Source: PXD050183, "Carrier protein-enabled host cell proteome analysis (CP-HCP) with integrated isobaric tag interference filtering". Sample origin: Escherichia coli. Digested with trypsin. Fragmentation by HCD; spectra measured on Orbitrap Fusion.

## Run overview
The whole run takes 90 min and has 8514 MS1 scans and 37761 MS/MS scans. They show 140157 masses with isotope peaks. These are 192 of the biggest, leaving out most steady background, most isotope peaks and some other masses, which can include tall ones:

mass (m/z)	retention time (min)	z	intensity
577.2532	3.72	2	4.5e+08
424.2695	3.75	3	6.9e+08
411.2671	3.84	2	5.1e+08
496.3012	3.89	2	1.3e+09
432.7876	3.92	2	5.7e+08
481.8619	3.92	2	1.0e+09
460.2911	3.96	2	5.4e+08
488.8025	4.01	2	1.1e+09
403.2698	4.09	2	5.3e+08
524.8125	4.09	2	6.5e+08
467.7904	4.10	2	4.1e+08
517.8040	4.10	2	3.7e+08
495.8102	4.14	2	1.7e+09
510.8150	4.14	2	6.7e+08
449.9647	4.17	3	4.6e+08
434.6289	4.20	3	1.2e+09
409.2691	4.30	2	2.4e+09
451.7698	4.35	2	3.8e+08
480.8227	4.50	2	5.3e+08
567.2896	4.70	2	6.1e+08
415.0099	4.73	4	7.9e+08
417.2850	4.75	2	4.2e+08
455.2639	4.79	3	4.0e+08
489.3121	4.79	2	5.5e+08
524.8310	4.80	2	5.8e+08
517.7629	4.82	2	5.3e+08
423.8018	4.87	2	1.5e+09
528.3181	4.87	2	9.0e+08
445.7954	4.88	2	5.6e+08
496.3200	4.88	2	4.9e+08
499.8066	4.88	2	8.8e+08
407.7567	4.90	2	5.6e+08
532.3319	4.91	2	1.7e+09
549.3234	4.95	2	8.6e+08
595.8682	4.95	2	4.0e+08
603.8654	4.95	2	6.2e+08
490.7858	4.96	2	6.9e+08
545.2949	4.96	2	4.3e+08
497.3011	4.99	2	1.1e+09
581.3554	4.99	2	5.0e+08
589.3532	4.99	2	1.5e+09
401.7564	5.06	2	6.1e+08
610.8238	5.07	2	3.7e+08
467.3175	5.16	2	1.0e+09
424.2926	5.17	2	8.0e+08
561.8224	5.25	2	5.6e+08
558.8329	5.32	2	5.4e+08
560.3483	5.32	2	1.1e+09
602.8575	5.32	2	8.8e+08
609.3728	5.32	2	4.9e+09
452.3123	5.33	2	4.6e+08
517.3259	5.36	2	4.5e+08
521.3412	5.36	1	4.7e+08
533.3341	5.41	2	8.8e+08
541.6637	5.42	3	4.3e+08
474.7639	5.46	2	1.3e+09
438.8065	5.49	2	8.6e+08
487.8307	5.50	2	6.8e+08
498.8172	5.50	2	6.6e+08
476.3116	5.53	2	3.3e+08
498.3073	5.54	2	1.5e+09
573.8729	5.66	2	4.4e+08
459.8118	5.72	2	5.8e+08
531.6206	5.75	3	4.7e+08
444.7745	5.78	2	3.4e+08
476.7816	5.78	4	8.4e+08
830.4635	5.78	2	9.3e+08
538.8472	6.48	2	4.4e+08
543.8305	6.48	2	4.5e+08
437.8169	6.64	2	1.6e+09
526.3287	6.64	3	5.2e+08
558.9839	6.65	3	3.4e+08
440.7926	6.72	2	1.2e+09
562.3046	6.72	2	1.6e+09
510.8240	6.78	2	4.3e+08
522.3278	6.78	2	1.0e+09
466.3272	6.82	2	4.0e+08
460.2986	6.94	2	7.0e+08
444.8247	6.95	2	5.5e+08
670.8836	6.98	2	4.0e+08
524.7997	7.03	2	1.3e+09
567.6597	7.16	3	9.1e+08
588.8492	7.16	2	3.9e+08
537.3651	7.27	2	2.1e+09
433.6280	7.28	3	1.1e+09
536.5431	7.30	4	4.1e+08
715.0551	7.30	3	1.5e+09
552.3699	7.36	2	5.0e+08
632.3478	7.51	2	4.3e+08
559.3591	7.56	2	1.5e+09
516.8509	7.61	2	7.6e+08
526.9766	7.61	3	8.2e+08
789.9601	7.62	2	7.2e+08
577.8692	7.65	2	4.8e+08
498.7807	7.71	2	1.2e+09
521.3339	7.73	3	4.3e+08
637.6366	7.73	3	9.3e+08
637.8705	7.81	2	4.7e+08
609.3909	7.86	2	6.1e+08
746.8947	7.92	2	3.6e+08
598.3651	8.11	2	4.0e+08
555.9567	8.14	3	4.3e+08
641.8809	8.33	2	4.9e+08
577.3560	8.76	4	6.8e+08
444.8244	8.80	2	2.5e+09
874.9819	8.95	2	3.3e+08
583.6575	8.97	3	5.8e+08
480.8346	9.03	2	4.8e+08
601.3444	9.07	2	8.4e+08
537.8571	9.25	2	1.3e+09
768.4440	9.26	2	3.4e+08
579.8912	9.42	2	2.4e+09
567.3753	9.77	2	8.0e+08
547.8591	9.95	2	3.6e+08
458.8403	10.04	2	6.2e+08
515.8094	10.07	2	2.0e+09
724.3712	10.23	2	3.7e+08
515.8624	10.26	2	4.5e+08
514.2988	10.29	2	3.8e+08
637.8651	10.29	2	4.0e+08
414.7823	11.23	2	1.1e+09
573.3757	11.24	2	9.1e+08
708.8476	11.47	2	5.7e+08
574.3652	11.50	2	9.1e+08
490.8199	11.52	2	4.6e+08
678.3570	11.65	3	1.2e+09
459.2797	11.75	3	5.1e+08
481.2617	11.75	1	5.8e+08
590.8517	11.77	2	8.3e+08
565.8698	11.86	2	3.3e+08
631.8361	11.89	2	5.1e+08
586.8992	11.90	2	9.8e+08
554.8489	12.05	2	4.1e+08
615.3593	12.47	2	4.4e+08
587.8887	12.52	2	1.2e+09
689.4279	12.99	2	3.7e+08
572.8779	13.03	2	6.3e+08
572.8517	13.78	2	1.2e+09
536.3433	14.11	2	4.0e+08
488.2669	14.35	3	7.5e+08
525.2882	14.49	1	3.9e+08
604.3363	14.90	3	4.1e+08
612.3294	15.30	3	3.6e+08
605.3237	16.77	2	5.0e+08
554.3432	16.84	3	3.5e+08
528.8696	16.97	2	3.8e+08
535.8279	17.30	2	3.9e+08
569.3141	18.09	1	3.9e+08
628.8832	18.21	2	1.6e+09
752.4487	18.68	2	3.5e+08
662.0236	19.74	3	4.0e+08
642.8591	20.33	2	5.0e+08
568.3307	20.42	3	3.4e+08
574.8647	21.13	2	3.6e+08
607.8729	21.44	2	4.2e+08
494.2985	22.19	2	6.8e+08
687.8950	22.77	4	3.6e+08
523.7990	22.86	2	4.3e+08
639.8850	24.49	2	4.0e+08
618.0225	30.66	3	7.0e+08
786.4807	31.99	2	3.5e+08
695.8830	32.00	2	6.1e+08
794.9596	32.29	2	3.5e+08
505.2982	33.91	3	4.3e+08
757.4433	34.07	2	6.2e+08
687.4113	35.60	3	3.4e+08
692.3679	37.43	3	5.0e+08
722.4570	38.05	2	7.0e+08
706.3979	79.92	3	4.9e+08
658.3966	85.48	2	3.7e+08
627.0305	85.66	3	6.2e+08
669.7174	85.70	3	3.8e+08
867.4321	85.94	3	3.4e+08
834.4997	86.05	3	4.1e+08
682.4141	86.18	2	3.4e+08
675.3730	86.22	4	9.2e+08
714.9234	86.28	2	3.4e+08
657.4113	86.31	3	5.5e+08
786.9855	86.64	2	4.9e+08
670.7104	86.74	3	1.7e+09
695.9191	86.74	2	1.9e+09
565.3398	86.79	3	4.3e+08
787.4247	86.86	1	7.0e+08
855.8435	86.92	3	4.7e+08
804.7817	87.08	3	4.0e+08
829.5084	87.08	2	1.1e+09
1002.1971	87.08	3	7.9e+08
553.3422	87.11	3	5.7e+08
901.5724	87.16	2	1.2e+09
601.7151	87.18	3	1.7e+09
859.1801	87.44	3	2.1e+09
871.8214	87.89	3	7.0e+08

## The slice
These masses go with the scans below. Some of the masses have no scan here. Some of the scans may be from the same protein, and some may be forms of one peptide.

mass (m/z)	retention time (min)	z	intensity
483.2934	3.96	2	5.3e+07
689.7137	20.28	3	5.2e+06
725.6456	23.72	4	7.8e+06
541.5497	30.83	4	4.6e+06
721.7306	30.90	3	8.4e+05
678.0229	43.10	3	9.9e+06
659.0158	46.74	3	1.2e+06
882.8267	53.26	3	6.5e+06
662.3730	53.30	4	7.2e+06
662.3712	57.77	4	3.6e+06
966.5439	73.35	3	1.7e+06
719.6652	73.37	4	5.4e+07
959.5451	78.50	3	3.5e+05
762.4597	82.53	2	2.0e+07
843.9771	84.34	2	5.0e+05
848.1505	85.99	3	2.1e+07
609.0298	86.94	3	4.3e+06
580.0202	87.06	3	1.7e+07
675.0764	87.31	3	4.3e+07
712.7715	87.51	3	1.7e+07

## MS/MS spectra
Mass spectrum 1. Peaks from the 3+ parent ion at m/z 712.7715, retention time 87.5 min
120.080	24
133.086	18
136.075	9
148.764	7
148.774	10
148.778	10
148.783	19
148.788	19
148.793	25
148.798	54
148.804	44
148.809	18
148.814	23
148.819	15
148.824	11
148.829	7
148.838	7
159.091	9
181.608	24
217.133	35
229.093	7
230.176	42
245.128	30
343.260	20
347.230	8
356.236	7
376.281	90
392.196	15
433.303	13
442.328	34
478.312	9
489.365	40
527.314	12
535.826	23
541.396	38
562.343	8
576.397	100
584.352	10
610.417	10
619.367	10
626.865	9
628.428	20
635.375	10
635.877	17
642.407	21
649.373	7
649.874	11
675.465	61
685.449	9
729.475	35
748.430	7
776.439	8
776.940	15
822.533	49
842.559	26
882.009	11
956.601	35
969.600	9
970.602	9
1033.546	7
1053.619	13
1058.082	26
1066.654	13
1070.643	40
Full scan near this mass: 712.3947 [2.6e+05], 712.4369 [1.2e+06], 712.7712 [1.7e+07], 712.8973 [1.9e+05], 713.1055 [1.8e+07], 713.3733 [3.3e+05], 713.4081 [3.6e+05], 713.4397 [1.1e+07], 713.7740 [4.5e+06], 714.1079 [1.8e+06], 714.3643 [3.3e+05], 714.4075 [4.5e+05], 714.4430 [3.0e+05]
Proposed peptides:
* (+229.16)-LVVSTLNNPFFVSLK(+229.16) [99%]
Peak assignments:
376.281: y1
489.365: y2
576.397: y3
675.465: y4
822.533: y5
969.600: y6
1066.654: y7
343.260: b1
442.328: b2
541.396: b3
628.428: b4
729.475: b5
842.559: b6
956.601: b7
1070.643: b8
610.417: b4-H2O
1053.619: b8-NH3
217.133: int PF-CO
229.093: int NN
245.128: int PF
120.080: immonium F
970.602: y6 isotope

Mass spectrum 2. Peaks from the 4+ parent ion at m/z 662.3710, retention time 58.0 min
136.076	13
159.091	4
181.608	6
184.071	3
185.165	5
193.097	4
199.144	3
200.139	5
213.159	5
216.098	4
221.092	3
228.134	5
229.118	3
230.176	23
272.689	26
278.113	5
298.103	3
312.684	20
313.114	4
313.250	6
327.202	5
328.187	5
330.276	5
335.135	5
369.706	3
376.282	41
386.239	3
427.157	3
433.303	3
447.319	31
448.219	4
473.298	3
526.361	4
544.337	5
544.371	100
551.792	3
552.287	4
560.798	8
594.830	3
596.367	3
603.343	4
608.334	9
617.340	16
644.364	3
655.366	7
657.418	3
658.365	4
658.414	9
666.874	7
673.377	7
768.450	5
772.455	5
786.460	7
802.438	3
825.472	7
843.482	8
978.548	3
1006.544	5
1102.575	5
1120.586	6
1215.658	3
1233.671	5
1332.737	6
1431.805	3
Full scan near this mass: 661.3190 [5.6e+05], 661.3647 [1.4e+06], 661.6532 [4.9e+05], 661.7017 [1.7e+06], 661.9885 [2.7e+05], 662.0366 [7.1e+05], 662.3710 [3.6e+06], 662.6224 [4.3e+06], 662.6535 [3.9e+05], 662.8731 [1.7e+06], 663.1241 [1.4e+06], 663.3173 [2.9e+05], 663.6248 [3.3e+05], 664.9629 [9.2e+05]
Proposed peptides:
* EADK(+229.16)LGYNLVVLDSQNNPAK(+229.16) [99%]
Peak assignments:
376.282: y1
447.319: y2
544.371: y3
272.689: y3++
658.414: y4
772.455: y5
1102.575: y8
551.792: y8++
1215.658: y9
608.334: y9++
673.377: b4
786.460: b5
843.482: b6
1006.544: b7
1120.586: b8
560.798: b8++
1233.671: b9
617.340: b9++
1332.737: b10
666.874: b10++
1431.805: b11
526.361: y3-H2O
978.548: y16-H2O++
298.103: b3-H2O
655.366: b4-H2O
328.187: b4-H2O++
768.450: b5-H2O
825.472: b6-H2O
552.287: b8-NH3++
658.365: b10-NH3++
185.165: int LV-CO
193.097: int GY-CO
199.144: int VV
200.139: int NL-CO
213.159: int LV
216.098: int SQ
221.092: int GY
228.134: int NL
229.118: int LD
278.113: int YN
327.202: int NLV
335.135: int GYN
448.219: int LGYN
473.298: int DK(+229.16)
657.418: int ADK(+229.16)L
136.076: immonium Y

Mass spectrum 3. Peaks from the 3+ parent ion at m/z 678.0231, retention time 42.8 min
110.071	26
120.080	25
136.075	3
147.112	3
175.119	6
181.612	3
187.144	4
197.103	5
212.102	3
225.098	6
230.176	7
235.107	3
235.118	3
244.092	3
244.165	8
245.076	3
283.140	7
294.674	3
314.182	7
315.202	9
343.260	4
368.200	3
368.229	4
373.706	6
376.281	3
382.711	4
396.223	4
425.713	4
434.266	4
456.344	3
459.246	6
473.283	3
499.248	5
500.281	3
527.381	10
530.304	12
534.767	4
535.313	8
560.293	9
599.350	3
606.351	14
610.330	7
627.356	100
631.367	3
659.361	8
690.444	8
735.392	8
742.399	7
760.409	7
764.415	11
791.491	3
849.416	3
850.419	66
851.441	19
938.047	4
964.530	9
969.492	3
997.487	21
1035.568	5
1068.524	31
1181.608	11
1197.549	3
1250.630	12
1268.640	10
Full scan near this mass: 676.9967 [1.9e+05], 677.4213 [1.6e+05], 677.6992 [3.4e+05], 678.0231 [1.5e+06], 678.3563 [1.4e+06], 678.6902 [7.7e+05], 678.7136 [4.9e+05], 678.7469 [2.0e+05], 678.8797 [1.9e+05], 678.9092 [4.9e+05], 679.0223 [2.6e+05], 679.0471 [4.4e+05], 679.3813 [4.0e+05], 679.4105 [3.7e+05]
Proposed peptides:
* (+229.16)-GFTAEDFALSHPGGALGR [99%]
Peak assignments:
175.119: y1
473.283: y5
530.304: y6
627.356: y7
314.182: y7++
764.415: y8
382.711: y8++
851.441: y9
964.530: y10
1035.568: y11
434.266: b2
535.313: b3
606.351: b4
735.392: b5
850.419: b6
997.487: b7
1068.524: b8
1181.608: b9
1268.640: b10
610.330: y7-NH3
1250.630: b10-H2O
969.492: a7
197.103: int SH-CO
212.102: int PGG
225.098: int SH
235.118: int HP
245.076: int ED
283.140: int PGGA
396.223: int PGGAL
110.071: immonium H
120.080: immonium F

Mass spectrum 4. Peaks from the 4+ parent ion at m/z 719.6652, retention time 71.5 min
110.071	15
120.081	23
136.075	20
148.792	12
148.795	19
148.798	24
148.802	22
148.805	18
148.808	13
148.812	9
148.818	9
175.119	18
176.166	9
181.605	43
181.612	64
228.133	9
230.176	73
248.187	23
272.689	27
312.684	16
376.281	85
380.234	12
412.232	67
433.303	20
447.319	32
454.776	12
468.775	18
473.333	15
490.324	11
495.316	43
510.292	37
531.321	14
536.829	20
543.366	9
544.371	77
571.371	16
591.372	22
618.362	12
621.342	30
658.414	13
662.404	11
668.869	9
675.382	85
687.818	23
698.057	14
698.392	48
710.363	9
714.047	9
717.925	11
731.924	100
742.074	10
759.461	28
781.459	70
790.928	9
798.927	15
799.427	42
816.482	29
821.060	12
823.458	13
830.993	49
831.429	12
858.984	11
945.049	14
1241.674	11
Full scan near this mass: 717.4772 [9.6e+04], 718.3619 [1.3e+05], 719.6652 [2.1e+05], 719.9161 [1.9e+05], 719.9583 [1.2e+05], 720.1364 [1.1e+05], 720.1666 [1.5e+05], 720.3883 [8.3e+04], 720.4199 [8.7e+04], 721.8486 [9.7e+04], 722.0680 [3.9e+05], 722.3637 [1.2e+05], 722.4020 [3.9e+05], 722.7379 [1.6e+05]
Relative to scan 2, the neutral mass is about 229.18 Da heavier. The peaks in common include scan 2's y1, y2, y3, y3++ and y4. Shifted by that mass, divided by the ion's charge: that scan's b8++ to 675.382, b9++ to 731.924, b10++ to 781.459.
Proposed peptides:
* (+229.16)-EADK(+229.16)LGYNLVVLDSQNNPAK(+229.16) [99%]
Peak assignments:
376.281: y1
447.319: y2
544.371: y3
272.689: y3++
658.414: y4
536.829: b6++
618.362: b7++
675.382: b8++
731.924: b9++
781.459: b10++
830.993: b11++
945.049: b13++
698.392: y11-H2O++
1241.674: b19-H2O++
136.075: immonium Y

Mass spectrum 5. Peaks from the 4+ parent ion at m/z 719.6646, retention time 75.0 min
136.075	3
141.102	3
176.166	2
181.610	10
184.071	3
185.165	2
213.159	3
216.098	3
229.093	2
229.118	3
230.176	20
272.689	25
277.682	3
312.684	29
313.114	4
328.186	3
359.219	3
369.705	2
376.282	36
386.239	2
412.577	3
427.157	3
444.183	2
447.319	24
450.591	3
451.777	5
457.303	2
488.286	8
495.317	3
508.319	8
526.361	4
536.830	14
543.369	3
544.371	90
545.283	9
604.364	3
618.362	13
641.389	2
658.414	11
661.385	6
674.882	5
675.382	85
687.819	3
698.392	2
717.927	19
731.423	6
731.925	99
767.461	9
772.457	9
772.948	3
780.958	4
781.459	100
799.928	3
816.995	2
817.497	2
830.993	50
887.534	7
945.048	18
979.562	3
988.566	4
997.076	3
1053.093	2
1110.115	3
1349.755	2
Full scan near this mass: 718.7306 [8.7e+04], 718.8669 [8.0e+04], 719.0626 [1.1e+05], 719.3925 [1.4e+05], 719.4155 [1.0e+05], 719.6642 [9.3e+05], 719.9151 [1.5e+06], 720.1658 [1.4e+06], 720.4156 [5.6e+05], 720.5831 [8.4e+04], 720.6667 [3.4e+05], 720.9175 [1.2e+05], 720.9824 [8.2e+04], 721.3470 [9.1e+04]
The same precursor as scan 4, but 3 min later. Shared peaks include scan 4's b10++, b11++, b13++, y1, y2, y3, y3++ and y4.
Proposed peptides:
* (+229.16)-EADK(+229.16)LGYNLVVLDSQNNPAK(+229.16) [99%]
Peak assignments:
376.282: y1
447.319: y2
544.371: y3
272.689: y3++
658.414: y4
772.457: y5
359.219: b1
545.283: b3
451.777: b4++
508.319: b5++
536.830: b6++
618.362: b7++
1349.755: b8
675.382: b8++
731.925: b9++
781.459: b10++
830.993: b11++
887.534: b12++
945.048: b13++
988.566: b14++
526.361: y3-H2O
641.389: y4-NH3
698.392: y11-H2O++
772.948: b10-NH3++
979.562: b14-H2O++
229.118: int LD
136.075: immonium Y

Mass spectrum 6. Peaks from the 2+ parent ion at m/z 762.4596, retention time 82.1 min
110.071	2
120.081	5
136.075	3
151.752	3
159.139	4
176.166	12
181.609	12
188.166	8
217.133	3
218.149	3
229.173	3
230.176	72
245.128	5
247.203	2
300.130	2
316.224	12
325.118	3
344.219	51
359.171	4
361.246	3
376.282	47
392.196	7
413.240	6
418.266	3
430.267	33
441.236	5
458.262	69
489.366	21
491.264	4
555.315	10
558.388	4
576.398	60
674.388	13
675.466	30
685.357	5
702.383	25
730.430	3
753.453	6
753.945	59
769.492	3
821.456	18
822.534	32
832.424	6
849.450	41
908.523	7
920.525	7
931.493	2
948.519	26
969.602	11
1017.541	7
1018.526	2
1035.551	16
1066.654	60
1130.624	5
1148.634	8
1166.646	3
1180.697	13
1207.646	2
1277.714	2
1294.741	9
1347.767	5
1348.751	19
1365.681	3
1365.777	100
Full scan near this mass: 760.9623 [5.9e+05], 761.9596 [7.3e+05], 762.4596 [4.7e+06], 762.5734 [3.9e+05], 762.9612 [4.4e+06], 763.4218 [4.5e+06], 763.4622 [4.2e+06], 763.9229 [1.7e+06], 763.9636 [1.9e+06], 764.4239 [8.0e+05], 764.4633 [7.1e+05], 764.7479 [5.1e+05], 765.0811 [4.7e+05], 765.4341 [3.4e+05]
Relative to scan 1, the neutral mass is about 612.39 Da lighter. Recurring here: that scan's y1, y2, y3, y4, y5, y6 and y7. Moved by the same mass: that scan's b7 to 344.219 (b1 here), b8 to 458.262 (b2 here).
Proposed peptides:
* (+229.16)-NNPFFVSLK(+229.16) [99%]
Peak assignments:
376.282: y1
489.366: y2
576.398: y3
675.466: y4
822.534: y5
969.602: y6
1066.654: y7
1180.697: y8
344.219: b1
458.262: b2
555.315: b3
702.383: b4
849.450: b5
948.519: b6
1035.551: b7
1148.634: b8
558.388: y3-H2O
441.236: b2-NH3
685.357: b4-NH3
832.424: b5-NH3
931.493: b6-NH3
1017.541: b7-H2O
1018.526: b7-NH3
1130.624: b8-H2O
316.224: a1
430.267: a2
674.388: a4
821.456: a5
920.525: a6
753.453: precursor-H2O++
753.945: precursor-NH3++
217.133: int PF-CO
245.128: int PF
359.171: int NPF
392.196: int PFF
120.081: immonium F

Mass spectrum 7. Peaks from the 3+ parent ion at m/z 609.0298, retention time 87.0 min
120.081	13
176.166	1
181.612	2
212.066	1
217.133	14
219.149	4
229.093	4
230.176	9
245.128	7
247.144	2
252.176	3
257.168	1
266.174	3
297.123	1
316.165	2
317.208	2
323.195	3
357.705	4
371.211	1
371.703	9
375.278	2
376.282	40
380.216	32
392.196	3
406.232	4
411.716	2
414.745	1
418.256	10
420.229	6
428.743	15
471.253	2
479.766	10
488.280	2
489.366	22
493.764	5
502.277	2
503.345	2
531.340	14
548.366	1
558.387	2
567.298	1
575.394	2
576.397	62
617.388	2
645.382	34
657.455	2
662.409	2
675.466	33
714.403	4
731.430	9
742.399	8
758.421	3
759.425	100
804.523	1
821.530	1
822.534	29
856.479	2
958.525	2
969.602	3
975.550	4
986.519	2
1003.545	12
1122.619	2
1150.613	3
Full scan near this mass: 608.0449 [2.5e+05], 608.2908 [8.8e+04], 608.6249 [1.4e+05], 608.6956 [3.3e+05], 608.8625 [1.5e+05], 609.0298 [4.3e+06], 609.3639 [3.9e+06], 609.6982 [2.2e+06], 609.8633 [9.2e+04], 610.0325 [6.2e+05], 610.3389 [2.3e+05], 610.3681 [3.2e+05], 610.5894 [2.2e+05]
Against scan 6, the neutral mass is about 301.16 Da heavier. Shared peaks include that scan's y1, y2, y3, y4, y5 and y6. Moved by the same mass: scan 6's b1 to 645.382 (b4 here), b2 to 759.425 (b5 here), b3 to 856.479 (b6 here), b4 to 1003.545 (b7 here), b5 to 1150.613 (b8 here).
Proposed peptides:
* (+229.16)-STLNNPFFVSLK(+229.16) [99%]
Peak assignments:
376.282: y1
489.366: y2
576.397: y3
675.466: y4
822.534: y5
969.602: y6
317.208: b1
418.256: b2
531.340: b3
645.382: b4
759.425: b5
856.479: b6
1003.545: b7
1150.613: b8
558.387: y3-H2O
657.455: y4-H2O
804.523: y5-H2O
742.399: b5-NH3
986.519: b7-NH3
503.345: a3
617.388: a4
731.430: a5
975.550: a7
1122.619: a8
217.133: int PF-CO
219.149: int FV-CO
229.093: int NN
245.128: int PF
247.144: int FV
120.081: immonium F

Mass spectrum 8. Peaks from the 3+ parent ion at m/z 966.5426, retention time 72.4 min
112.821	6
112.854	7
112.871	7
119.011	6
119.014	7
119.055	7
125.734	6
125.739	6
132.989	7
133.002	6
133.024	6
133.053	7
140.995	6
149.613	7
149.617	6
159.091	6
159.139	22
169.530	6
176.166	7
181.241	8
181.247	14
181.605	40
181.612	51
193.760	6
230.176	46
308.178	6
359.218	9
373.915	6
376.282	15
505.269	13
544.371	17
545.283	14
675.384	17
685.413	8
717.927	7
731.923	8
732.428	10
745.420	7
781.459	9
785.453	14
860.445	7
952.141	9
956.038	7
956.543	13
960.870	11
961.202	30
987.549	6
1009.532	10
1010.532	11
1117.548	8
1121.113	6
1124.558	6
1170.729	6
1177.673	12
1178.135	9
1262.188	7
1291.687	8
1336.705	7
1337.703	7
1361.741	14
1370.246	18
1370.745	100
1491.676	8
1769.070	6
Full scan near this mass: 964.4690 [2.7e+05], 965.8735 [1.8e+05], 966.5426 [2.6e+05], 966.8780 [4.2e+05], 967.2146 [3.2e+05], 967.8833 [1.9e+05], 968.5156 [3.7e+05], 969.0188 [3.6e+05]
Proposed peptides:
* (+229.16)-EADK(+229.16)LGYNLVVLDSQNNPAK(+229.16) and a sodium ion in place of a proton (+21.982 Da), position not fixed by the fragments [40%]
Peak assignments:
376.282: y1
544.371: y3
987.549: y7
1124.558: y8
1336.705: y10
359.218: b1
545.283: b3
675.384: b8++
731.923: b9++
781.459: b10++
956.038: b13++
960.870: precursor-NH3+++
732.428: b9++ isotope
956.543: b13++ isotope
961.202: precursor-NH3+++ isotope
1337.703: y10 isotope

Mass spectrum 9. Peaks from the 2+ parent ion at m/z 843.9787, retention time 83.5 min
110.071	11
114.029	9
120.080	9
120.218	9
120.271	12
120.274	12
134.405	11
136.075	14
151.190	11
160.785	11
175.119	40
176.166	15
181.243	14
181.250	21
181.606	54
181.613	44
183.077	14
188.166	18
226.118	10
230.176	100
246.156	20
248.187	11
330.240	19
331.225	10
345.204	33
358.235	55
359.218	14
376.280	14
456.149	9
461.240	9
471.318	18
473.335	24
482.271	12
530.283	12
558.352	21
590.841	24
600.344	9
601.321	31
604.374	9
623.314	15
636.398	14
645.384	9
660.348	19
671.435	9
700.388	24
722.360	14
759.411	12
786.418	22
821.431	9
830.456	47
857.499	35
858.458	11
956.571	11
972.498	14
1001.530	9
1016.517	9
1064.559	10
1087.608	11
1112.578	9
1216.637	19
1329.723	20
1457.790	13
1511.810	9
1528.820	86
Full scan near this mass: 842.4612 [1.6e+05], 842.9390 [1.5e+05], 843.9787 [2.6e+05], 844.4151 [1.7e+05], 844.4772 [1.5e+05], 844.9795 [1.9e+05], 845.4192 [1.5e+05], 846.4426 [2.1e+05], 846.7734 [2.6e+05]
Proposed peptides:
* (+229.16)-QLSIADVMTPGGIR [99%]
Peak assignments:
175.119: y1
600.344: y6
830.456: y8
1016.517: y10
1216.637: y12
1329.723: y13
358.235: b1
471.318: b2
558.352: b3
671.435: b4
857.499: b6
956.571: b7
1087.608: b8
482.271: y5-NH3
1112.578: y11-NH3
330.240: a1

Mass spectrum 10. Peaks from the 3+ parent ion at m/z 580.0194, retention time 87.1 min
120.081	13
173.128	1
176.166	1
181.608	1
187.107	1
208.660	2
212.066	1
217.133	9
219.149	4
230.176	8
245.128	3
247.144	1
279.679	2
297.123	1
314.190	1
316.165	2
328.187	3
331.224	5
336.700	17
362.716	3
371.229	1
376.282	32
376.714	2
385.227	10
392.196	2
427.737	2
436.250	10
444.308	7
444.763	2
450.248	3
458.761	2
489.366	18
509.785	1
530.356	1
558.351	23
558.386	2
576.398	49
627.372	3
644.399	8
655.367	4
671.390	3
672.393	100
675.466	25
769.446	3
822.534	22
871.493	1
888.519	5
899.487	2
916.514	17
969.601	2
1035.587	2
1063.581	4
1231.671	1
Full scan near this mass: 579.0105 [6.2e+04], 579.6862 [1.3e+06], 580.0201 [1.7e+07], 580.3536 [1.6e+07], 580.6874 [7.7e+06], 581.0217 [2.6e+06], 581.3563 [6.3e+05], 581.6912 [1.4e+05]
Relative to scan 7, this peptide measures about 87.03 Da lighter. Recurring here: scan 7's y1, y2, y3, y4, y5 and y6. Moved by the same mass: scan 7's b2 to 331.224 (b1 here), b3 to 444.308 (b2 here), b4 to 558.351 (b3 here), b5 to 672.393 (b4 here), b6 to 769.446 (b5 here).
Proposed peptides:
* (+229.16)-TLNNPFFVSLK(+229.16) [99%]
Peak assignments:
376.282: y1
489.366: y2
576.398: y3
675.466: y4
822.534: y5
969.601: y6
331.224: b1
444.308: b2
558.351: b3
672.393: b4
769.446: b5
916.514: b6
1063.581: b7
558.386: y3-H2O
655.367: b4-NH3
899.487: b6-NH3
1231.671: b9-H2O
530.356: a3
644.399: a4
888.519: a6
1035.587: a7
187.107: int VS
217.133: int PF-CO
219.149: int FV-CO
245.128: int PF
247.144: int FV
120.081: immonium F

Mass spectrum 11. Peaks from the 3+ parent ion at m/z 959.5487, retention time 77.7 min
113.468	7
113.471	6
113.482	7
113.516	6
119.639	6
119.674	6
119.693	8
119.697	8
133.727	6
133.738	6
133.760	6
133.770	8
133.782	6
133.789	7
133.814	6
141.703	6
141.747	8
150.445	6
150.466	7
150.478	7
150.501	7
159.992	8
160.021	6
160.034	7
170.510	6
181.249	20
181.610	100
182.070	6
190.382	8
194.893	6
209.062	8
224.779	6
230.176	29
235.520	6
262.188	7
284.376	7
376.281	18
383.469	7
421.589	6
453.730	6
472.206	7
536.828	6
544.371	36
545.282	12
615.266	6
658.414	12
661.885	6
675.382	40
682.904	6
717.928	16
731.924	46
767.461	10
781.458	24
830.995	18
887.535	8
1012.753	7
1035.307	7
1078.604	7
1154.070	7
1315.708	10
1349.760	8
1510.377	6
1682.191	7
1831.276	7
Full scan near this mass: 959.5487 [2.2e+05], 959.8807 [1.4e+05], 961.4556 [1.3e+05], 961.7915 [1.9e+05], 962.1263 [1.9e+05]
Proposed peptides:
* (+229.16)-EADK(+229.16)LGYNLVVLDSQNNPAK(+229.16) with an M+1 precursor [70%]
* (+229.16)-EADK(+229.16)LGYNLVVLDSQN(+0.98)NPAK(+229.16) [20%]
* (+229.16)-EADK(+229.16)LGYNLVVLDSQ(+0.98)NNPAK(+229.16) [5%]
Deamidation and a 13C precursor both add about 1 Da.
Peak assignments for the leading candidate:
376.281: y1
544.371: y3
658.414: y4
545.282: b3
536.828: b6++
1349.760: b8
675.382: b8++
731.924: b9++
781.458: b10++
830.995: b11++
887.535: b12++

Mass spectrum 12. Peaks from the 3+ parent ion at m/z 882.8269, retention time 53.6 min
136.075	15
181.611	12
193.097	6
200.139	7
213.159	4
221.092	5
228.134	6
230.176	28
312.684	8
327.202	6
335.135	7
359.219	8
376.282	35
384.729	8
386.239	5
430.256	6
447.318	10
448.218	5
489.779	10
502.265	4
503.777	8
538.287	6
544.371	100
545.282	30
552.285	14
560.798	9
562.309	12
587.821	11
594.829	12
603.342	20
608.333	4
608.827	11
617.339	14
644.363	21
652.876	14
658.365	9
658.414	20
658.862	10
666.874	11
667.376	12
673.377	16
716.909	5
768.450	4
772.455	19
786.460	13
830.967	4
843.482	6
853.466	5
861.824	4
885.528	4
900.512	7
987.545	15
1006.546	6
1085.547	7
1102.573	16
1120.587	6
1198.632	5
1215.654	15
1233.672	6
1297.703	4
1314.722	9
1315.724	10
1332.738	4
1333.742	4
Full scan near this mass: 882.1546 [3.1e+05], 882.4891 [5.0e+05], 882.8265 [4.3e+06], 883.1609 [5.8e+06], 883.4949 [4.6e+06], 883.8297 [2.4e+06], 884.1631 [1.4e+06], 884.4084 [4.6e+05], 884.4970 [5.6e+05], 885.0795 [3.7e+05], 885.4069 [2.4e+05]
Same neutral mass as scan 2, at another charge, but 4 min earlier. Shared peaks include scan 2's y1, y2, y3, y4, y5, y8, y9 and y9++.
Proposed peptides:
* EADK(+229.16)LGYNLVVLDSQNNPAK(+229.16) [99%]
Peak assignments:
376.282: y1
447.318: y2
544.371: y3
658.414: y4
772.455: y5
900.512: y6
987.545: y7
1102.573: y8
1215.654: y9
608.333: y9++
1314.722: y10
673.377: b4
786.460: b5
843.482: b6
1006.546: b7
503.777: b7++
1120.587: b8
560.798: b8++
1233.672: b9
617.339: b9++
1332.738: b10
666.874: b10++
1085.547: y8-NH3
1198.632: y9-NH3
1297.703: y10-NH3
768.450: b5-H2O
384.729: b5-H2O++
552.285: b8-NH3++
608.827: b9-NH3++
1315.724: b10-NH3
658.365: b10-NH3++
193.097: int GY-CO
200.139: int NL-CO
213.159: int LV
221.092: int GY
228.134: int NL
327.202: int NLV
335.135: int GYN
448.218: int LGYN
136.075: immonium Y
658.862: b10-NH3++ isotope
667.376: b10++ isotope
1333.742: b10 isotope

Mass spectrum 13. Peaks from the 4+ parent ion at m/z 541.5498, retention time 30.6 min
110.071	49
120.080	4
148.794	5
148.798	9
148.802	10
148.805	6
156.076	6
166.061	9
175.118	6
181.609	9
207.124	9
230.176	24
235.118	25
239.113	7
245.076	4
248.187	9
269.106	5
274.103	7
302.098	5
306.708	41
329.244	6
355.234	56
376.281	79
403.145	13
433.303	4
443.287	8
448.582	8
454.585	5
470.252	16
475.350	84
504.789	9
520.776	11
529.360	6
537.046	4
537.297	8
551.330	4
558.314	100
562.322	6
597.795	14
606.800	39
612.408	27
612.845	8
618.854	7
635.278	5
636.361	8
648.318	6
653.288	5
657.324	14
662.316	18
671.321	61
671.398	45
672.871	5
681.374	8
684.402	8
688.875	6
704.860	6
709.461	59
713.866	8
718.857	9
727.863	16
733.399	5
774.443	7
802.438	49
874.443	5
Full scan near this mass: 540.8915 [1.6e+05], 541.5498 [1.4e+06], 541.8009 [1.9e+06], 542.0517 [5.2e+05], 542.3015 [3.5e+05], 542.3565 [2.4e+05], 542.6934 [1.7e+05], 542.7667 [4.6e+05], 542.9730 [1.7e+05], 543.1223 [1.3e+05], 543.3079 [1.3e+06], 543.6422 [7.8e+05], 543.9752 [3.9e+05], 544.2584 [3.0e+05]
Proposed peptides:
* (+229.16)-VNDIMHTGDEIPHVK(+229.16) [99%]
Peak assignments:
376.281: y1
475.350: y2
612.408: y3
306.708: y3++
709.461: y4
355.234: y4++
562.322: y8++
612.845: y9++
681.374: y10++
454.585: y10+++
329.244: b1
443.287: b2
558.314: b3
671.398: b4
802.438: b5
470.252: b6++
520.776: b7++
606.800: b9++
671.321: b10++
727.863: b11++
672.871: y10-NH3++
597.795: b9-H2O++
662.316: b10-H2O++
718.857: b11-H2O++
774.443: a5
537.046: precursor-H2O++++
537.297: precursor-NH3++++
207.124: int PH-CO
235.118: int PH
239.113: int HT
245.076: int DE
269.106: int MH
274.103: int TGD
302.098: int GDE
403.145: int TGDE
110.071: immonium H

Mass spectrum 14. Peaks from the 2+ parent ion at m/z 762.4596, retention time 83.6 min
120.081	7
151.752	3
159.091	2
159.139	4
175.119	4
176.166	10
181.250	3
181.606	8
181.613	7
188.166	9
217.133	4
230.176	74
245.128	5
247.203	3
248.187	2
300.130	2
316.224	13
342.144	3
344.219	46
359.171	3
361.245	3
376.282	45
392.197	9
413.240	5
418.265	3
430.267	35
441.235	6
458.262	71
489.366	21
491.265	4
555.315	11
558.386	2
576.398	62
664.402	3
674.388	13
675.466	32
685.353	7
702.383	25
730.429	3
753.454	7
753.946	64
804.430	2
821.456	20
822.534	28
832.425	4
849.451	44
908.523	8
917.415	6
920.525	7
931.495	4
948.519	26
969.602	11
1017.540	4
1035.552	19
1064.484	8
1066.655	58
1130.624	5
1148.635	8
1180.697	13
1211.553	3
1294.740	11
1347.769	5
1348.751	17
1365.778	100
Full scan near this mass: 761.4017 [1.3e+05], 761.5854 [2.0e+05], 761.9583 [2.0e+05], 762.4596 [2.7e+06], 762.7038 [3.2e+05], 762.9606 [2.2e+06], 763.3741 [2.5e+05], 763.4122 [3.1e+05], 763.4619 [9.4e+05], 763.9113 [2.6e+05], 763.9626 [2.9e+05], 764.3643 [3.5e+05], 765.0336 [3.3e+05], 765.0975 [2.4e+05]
Same precursor as scan 6, but 2 min later. Shared peaks include that scan's y1, y2, y3, y4, y5, y6, y7 and y8.
Proposed peptides:
* (+229.16)-NNPFFVSLK(+229.16) [99%]
Peak assignments:
376.282: y1
489.366: y2
576.398: y3
675.466: y4
822.534: y5
969.602: y6
1066.655: y7
1180.697: y8
344.219: b1
458.262: b2
555.315: b3
702.383: b4
849.451: b5
948.519: b6
1035.552: b7
1148.635: b8
558.386: y3-H2O
441.235: b2-NH3
685.353: b4-NH3
832.425: b5-NH3
931.495: b6-NH3
1017.540: b7-H2O
1130.624: b8-H2O
316.224: a1
430.267: a2
674.388: a4
821.456: a5
920.525: a6
753.454: precursor-H2O++
753.946: precursor-NH3++
217.133: int PF-CO
245.128: int PF
359.171: int NPF
392.197: int PFF
120.081: immonium F

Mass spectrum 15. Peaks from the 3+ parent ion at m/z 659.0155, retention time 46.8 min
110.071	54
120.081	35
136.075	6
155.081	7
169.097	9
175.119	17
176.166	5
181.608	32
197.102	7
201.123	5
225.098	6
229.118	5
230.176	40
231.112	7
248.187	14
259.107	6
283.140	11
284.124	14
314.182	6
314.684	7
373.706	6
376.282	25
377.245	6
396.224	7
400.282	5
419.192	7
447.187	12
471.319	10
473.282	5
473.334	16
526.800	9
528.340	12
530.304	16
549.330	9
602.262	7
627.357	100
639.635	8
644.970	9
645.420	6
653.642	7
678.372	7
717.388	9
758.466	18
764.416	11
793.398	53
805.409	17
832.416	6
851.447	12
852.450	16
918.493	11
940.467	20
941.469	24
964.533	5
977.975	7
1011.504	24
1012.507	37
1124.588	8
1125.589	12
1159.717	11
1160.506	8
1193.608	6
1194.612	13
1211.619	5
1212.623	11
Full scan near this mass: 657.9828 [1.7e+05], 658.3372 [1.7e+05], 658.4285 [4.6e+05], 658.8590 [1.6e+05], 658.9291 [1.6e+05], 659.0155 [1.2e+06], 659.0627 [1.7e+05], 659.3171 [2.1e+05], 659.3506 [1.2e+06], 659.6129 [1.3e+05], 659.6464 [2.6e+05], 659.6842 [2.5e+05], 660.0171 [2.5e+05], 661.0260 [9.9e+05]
Relative to scan 3, this peptide measures about 57.02 Da lighter. The peaks in common include scan 3's y1, y5, y6, y7, y7++, y8, y9 and y10. Moved by the same mass: scan 3's b2 to 377.245 (b1 here), b4 to 549.330 (b3 here), b5 to 678.372 (b4 here), b6 to 793.398 (b5 here), b7 to 940.467 (b6 here).
Proposed peptides:
* (+229.16)-FTAEDFALSHPGGALGR [99%]
Peak assignments:
175.119: y1
473.282: y5
530.304: y6
627.357: y7
314.182: y7++
764.416: y8
851.447: y9
964.533: y10
377.245: b1
549.330: b3
678.372: b4
793.398: b5
940.467: b6
1011.504: b7
1124.588: b8
1211.619: b9
1193.608: b9-H2O
155.081: int PG
197.102: int SH-CO
201.123: int LS
225.098: int SH
283.140: int PGGA
396.224: int PGGAL
110.071: immonium H
120.081: immonium F
941.469: b6 isotope

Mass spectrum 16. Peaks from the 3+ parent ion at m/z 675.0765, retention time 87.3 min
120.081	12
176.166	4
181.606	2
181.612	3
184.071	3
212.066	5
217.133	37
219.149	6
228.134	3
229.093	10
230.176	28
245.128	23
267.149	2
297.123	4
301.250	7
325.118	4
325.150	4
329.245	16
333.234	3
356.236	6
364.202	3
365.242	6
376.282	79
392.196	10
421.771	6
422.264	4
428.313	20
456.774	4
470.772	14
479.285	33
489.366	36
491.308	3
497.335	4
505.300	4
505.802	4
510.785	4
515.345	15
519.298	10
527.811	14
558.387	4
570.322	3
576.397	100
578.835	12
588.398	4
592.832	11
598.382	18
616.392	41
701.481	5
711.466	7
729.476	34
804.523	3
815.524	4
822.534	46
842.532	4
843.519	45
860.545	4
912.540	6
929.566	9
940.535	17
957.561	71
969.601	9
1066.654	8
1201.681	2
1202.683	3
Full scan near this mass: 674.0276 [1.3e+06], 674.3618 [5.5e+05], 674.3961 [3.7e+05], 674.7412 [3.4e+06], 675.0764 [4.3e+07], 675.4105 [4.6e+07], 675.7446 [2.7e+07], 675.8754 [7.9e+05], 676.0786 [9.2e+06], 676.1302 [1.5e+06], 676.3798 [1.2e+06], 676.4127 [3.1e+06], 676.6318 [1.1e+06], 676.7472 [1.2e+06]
Relative to scan 1, this peptide measures about 113.08 Da lighter. The peaks in common include scan 1's y1, y2, y3, y5, y6 and y7. Shifted by that mass: that scan's b2 to 329.245 (b1 here), b3 to 428.313 (b2 here), b4 to 515.345 (b3 here), b5 to 616.392 (b4 here), b6 to 729.476 (b5 here).
Proposed peptides:
* (+229.16)-VVSTLNNPFFVSLK(+229.16) [99%]
Peak assignments:
376.282: y1
489.366: y2
576.397: y3
822.534: y5
969.601: y6
1066.654: y7
329.245: b1
428.313: b2
515.345: b3
616.392: b4
729.476: b5
843.519: b6
957.561: b7
1201.681: b9
558.387: y3-H2O
804.523: y5-H2O
497.335: b3-H2O
598.382: b4-H2O
711.466: b5-H2O
940.535: b7-NH3
301.250: a1
588.398: a4
701.481: a5
815.524: a6
929.566: a7
217.133: int PF-CO
228.134: int LN
229.093: int NN
245.128: int PF
120.081: immonium F
1202.683: b9 isotope

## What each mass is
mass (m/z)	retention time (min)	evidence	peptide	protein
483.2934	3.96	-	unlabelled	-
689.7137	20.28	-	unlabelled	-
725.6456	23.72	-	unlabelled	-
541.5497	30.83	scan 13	(+229.16)-VNDIMHTGDEIPHVK(+229.16)	kdsD
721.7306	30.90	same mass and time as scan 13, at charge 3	(+229.16)-VNDIMHTGDEIPHVK(+229.16)	kdsD
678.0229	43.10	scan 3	(+229.16)-GFTAEDFALSHPGGALGR	kdsD
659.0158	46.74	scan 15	(+229.16)-FTAEDFALSHPGGALGR	kdsD
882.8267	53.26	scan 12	EADK(+229.16)LGYNLVVLDSQNNPAK(+229.16)	rbsB
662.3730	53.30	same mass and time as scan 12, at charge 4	EADK(+229.16)LGYNLVVLDSQNNPAK(+229.16)	rbsB
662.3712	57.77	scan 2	EADK(+229.16)LGYNLVVLDSQNNPAK(+229.16)	rbsB
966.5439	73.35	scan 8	(+229.16)-EADK(+229.16)LGYNLVVLDSQNNPAK(+229.16) with a sodium ion in place of a proton (+21.982 Da) (unlocalised) (only a guess)	rbsB, if the peptide is right
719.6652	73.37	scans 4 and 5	(+229.16)-EADK(+229.16)LGYNLVVLDSQNNPAK(+229.16)	rbsB
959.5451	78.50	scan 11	(+229.16)-EADK(+229.16)LGYNLVVLDSQNNPAK(+229.16) with an M+1 precursor (uncertain)	rbsB
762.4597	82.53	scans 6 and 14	(+229.16)-NNPFFVSLK(+229.16)	rbsB
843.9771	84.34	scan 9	(+229.16)-QLSIADVMTPGGIR	kdsD
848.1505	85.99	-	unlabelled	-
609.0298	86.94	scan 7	(+229.16)-STLNNPFFVSLK(+229.16)	rbsB
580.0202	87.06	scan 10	(+229.16)-TLNNPFFVSLK(+229.16)	rbsB
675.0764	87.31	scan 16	(+229.16)-VVSTLNNPFFVSLK(+229.16)	rbsB
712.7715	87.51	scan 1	(+229.16)-LVVSTLNNPFFVSLK(+229.16)	rbsB

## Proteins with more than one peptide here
- Scans 1, 2, 4, 5, 6, 7, 10, 11, 12, 14 and 16: 6 peptides of Ribose import binding protein RbsB (rbsB, P02925). These scans cover residues 31-45 and 51-70 of its 296 residues. Scan 8 may belong here too.
- Scans 3, 9, 13 and 15: 4 peptides of Arabinose 5-phosphate isomerase KdsD (kdsD, Q8X9J0). These scans cover residues 183-200, 206-220 and 270-283 of its 328 residues.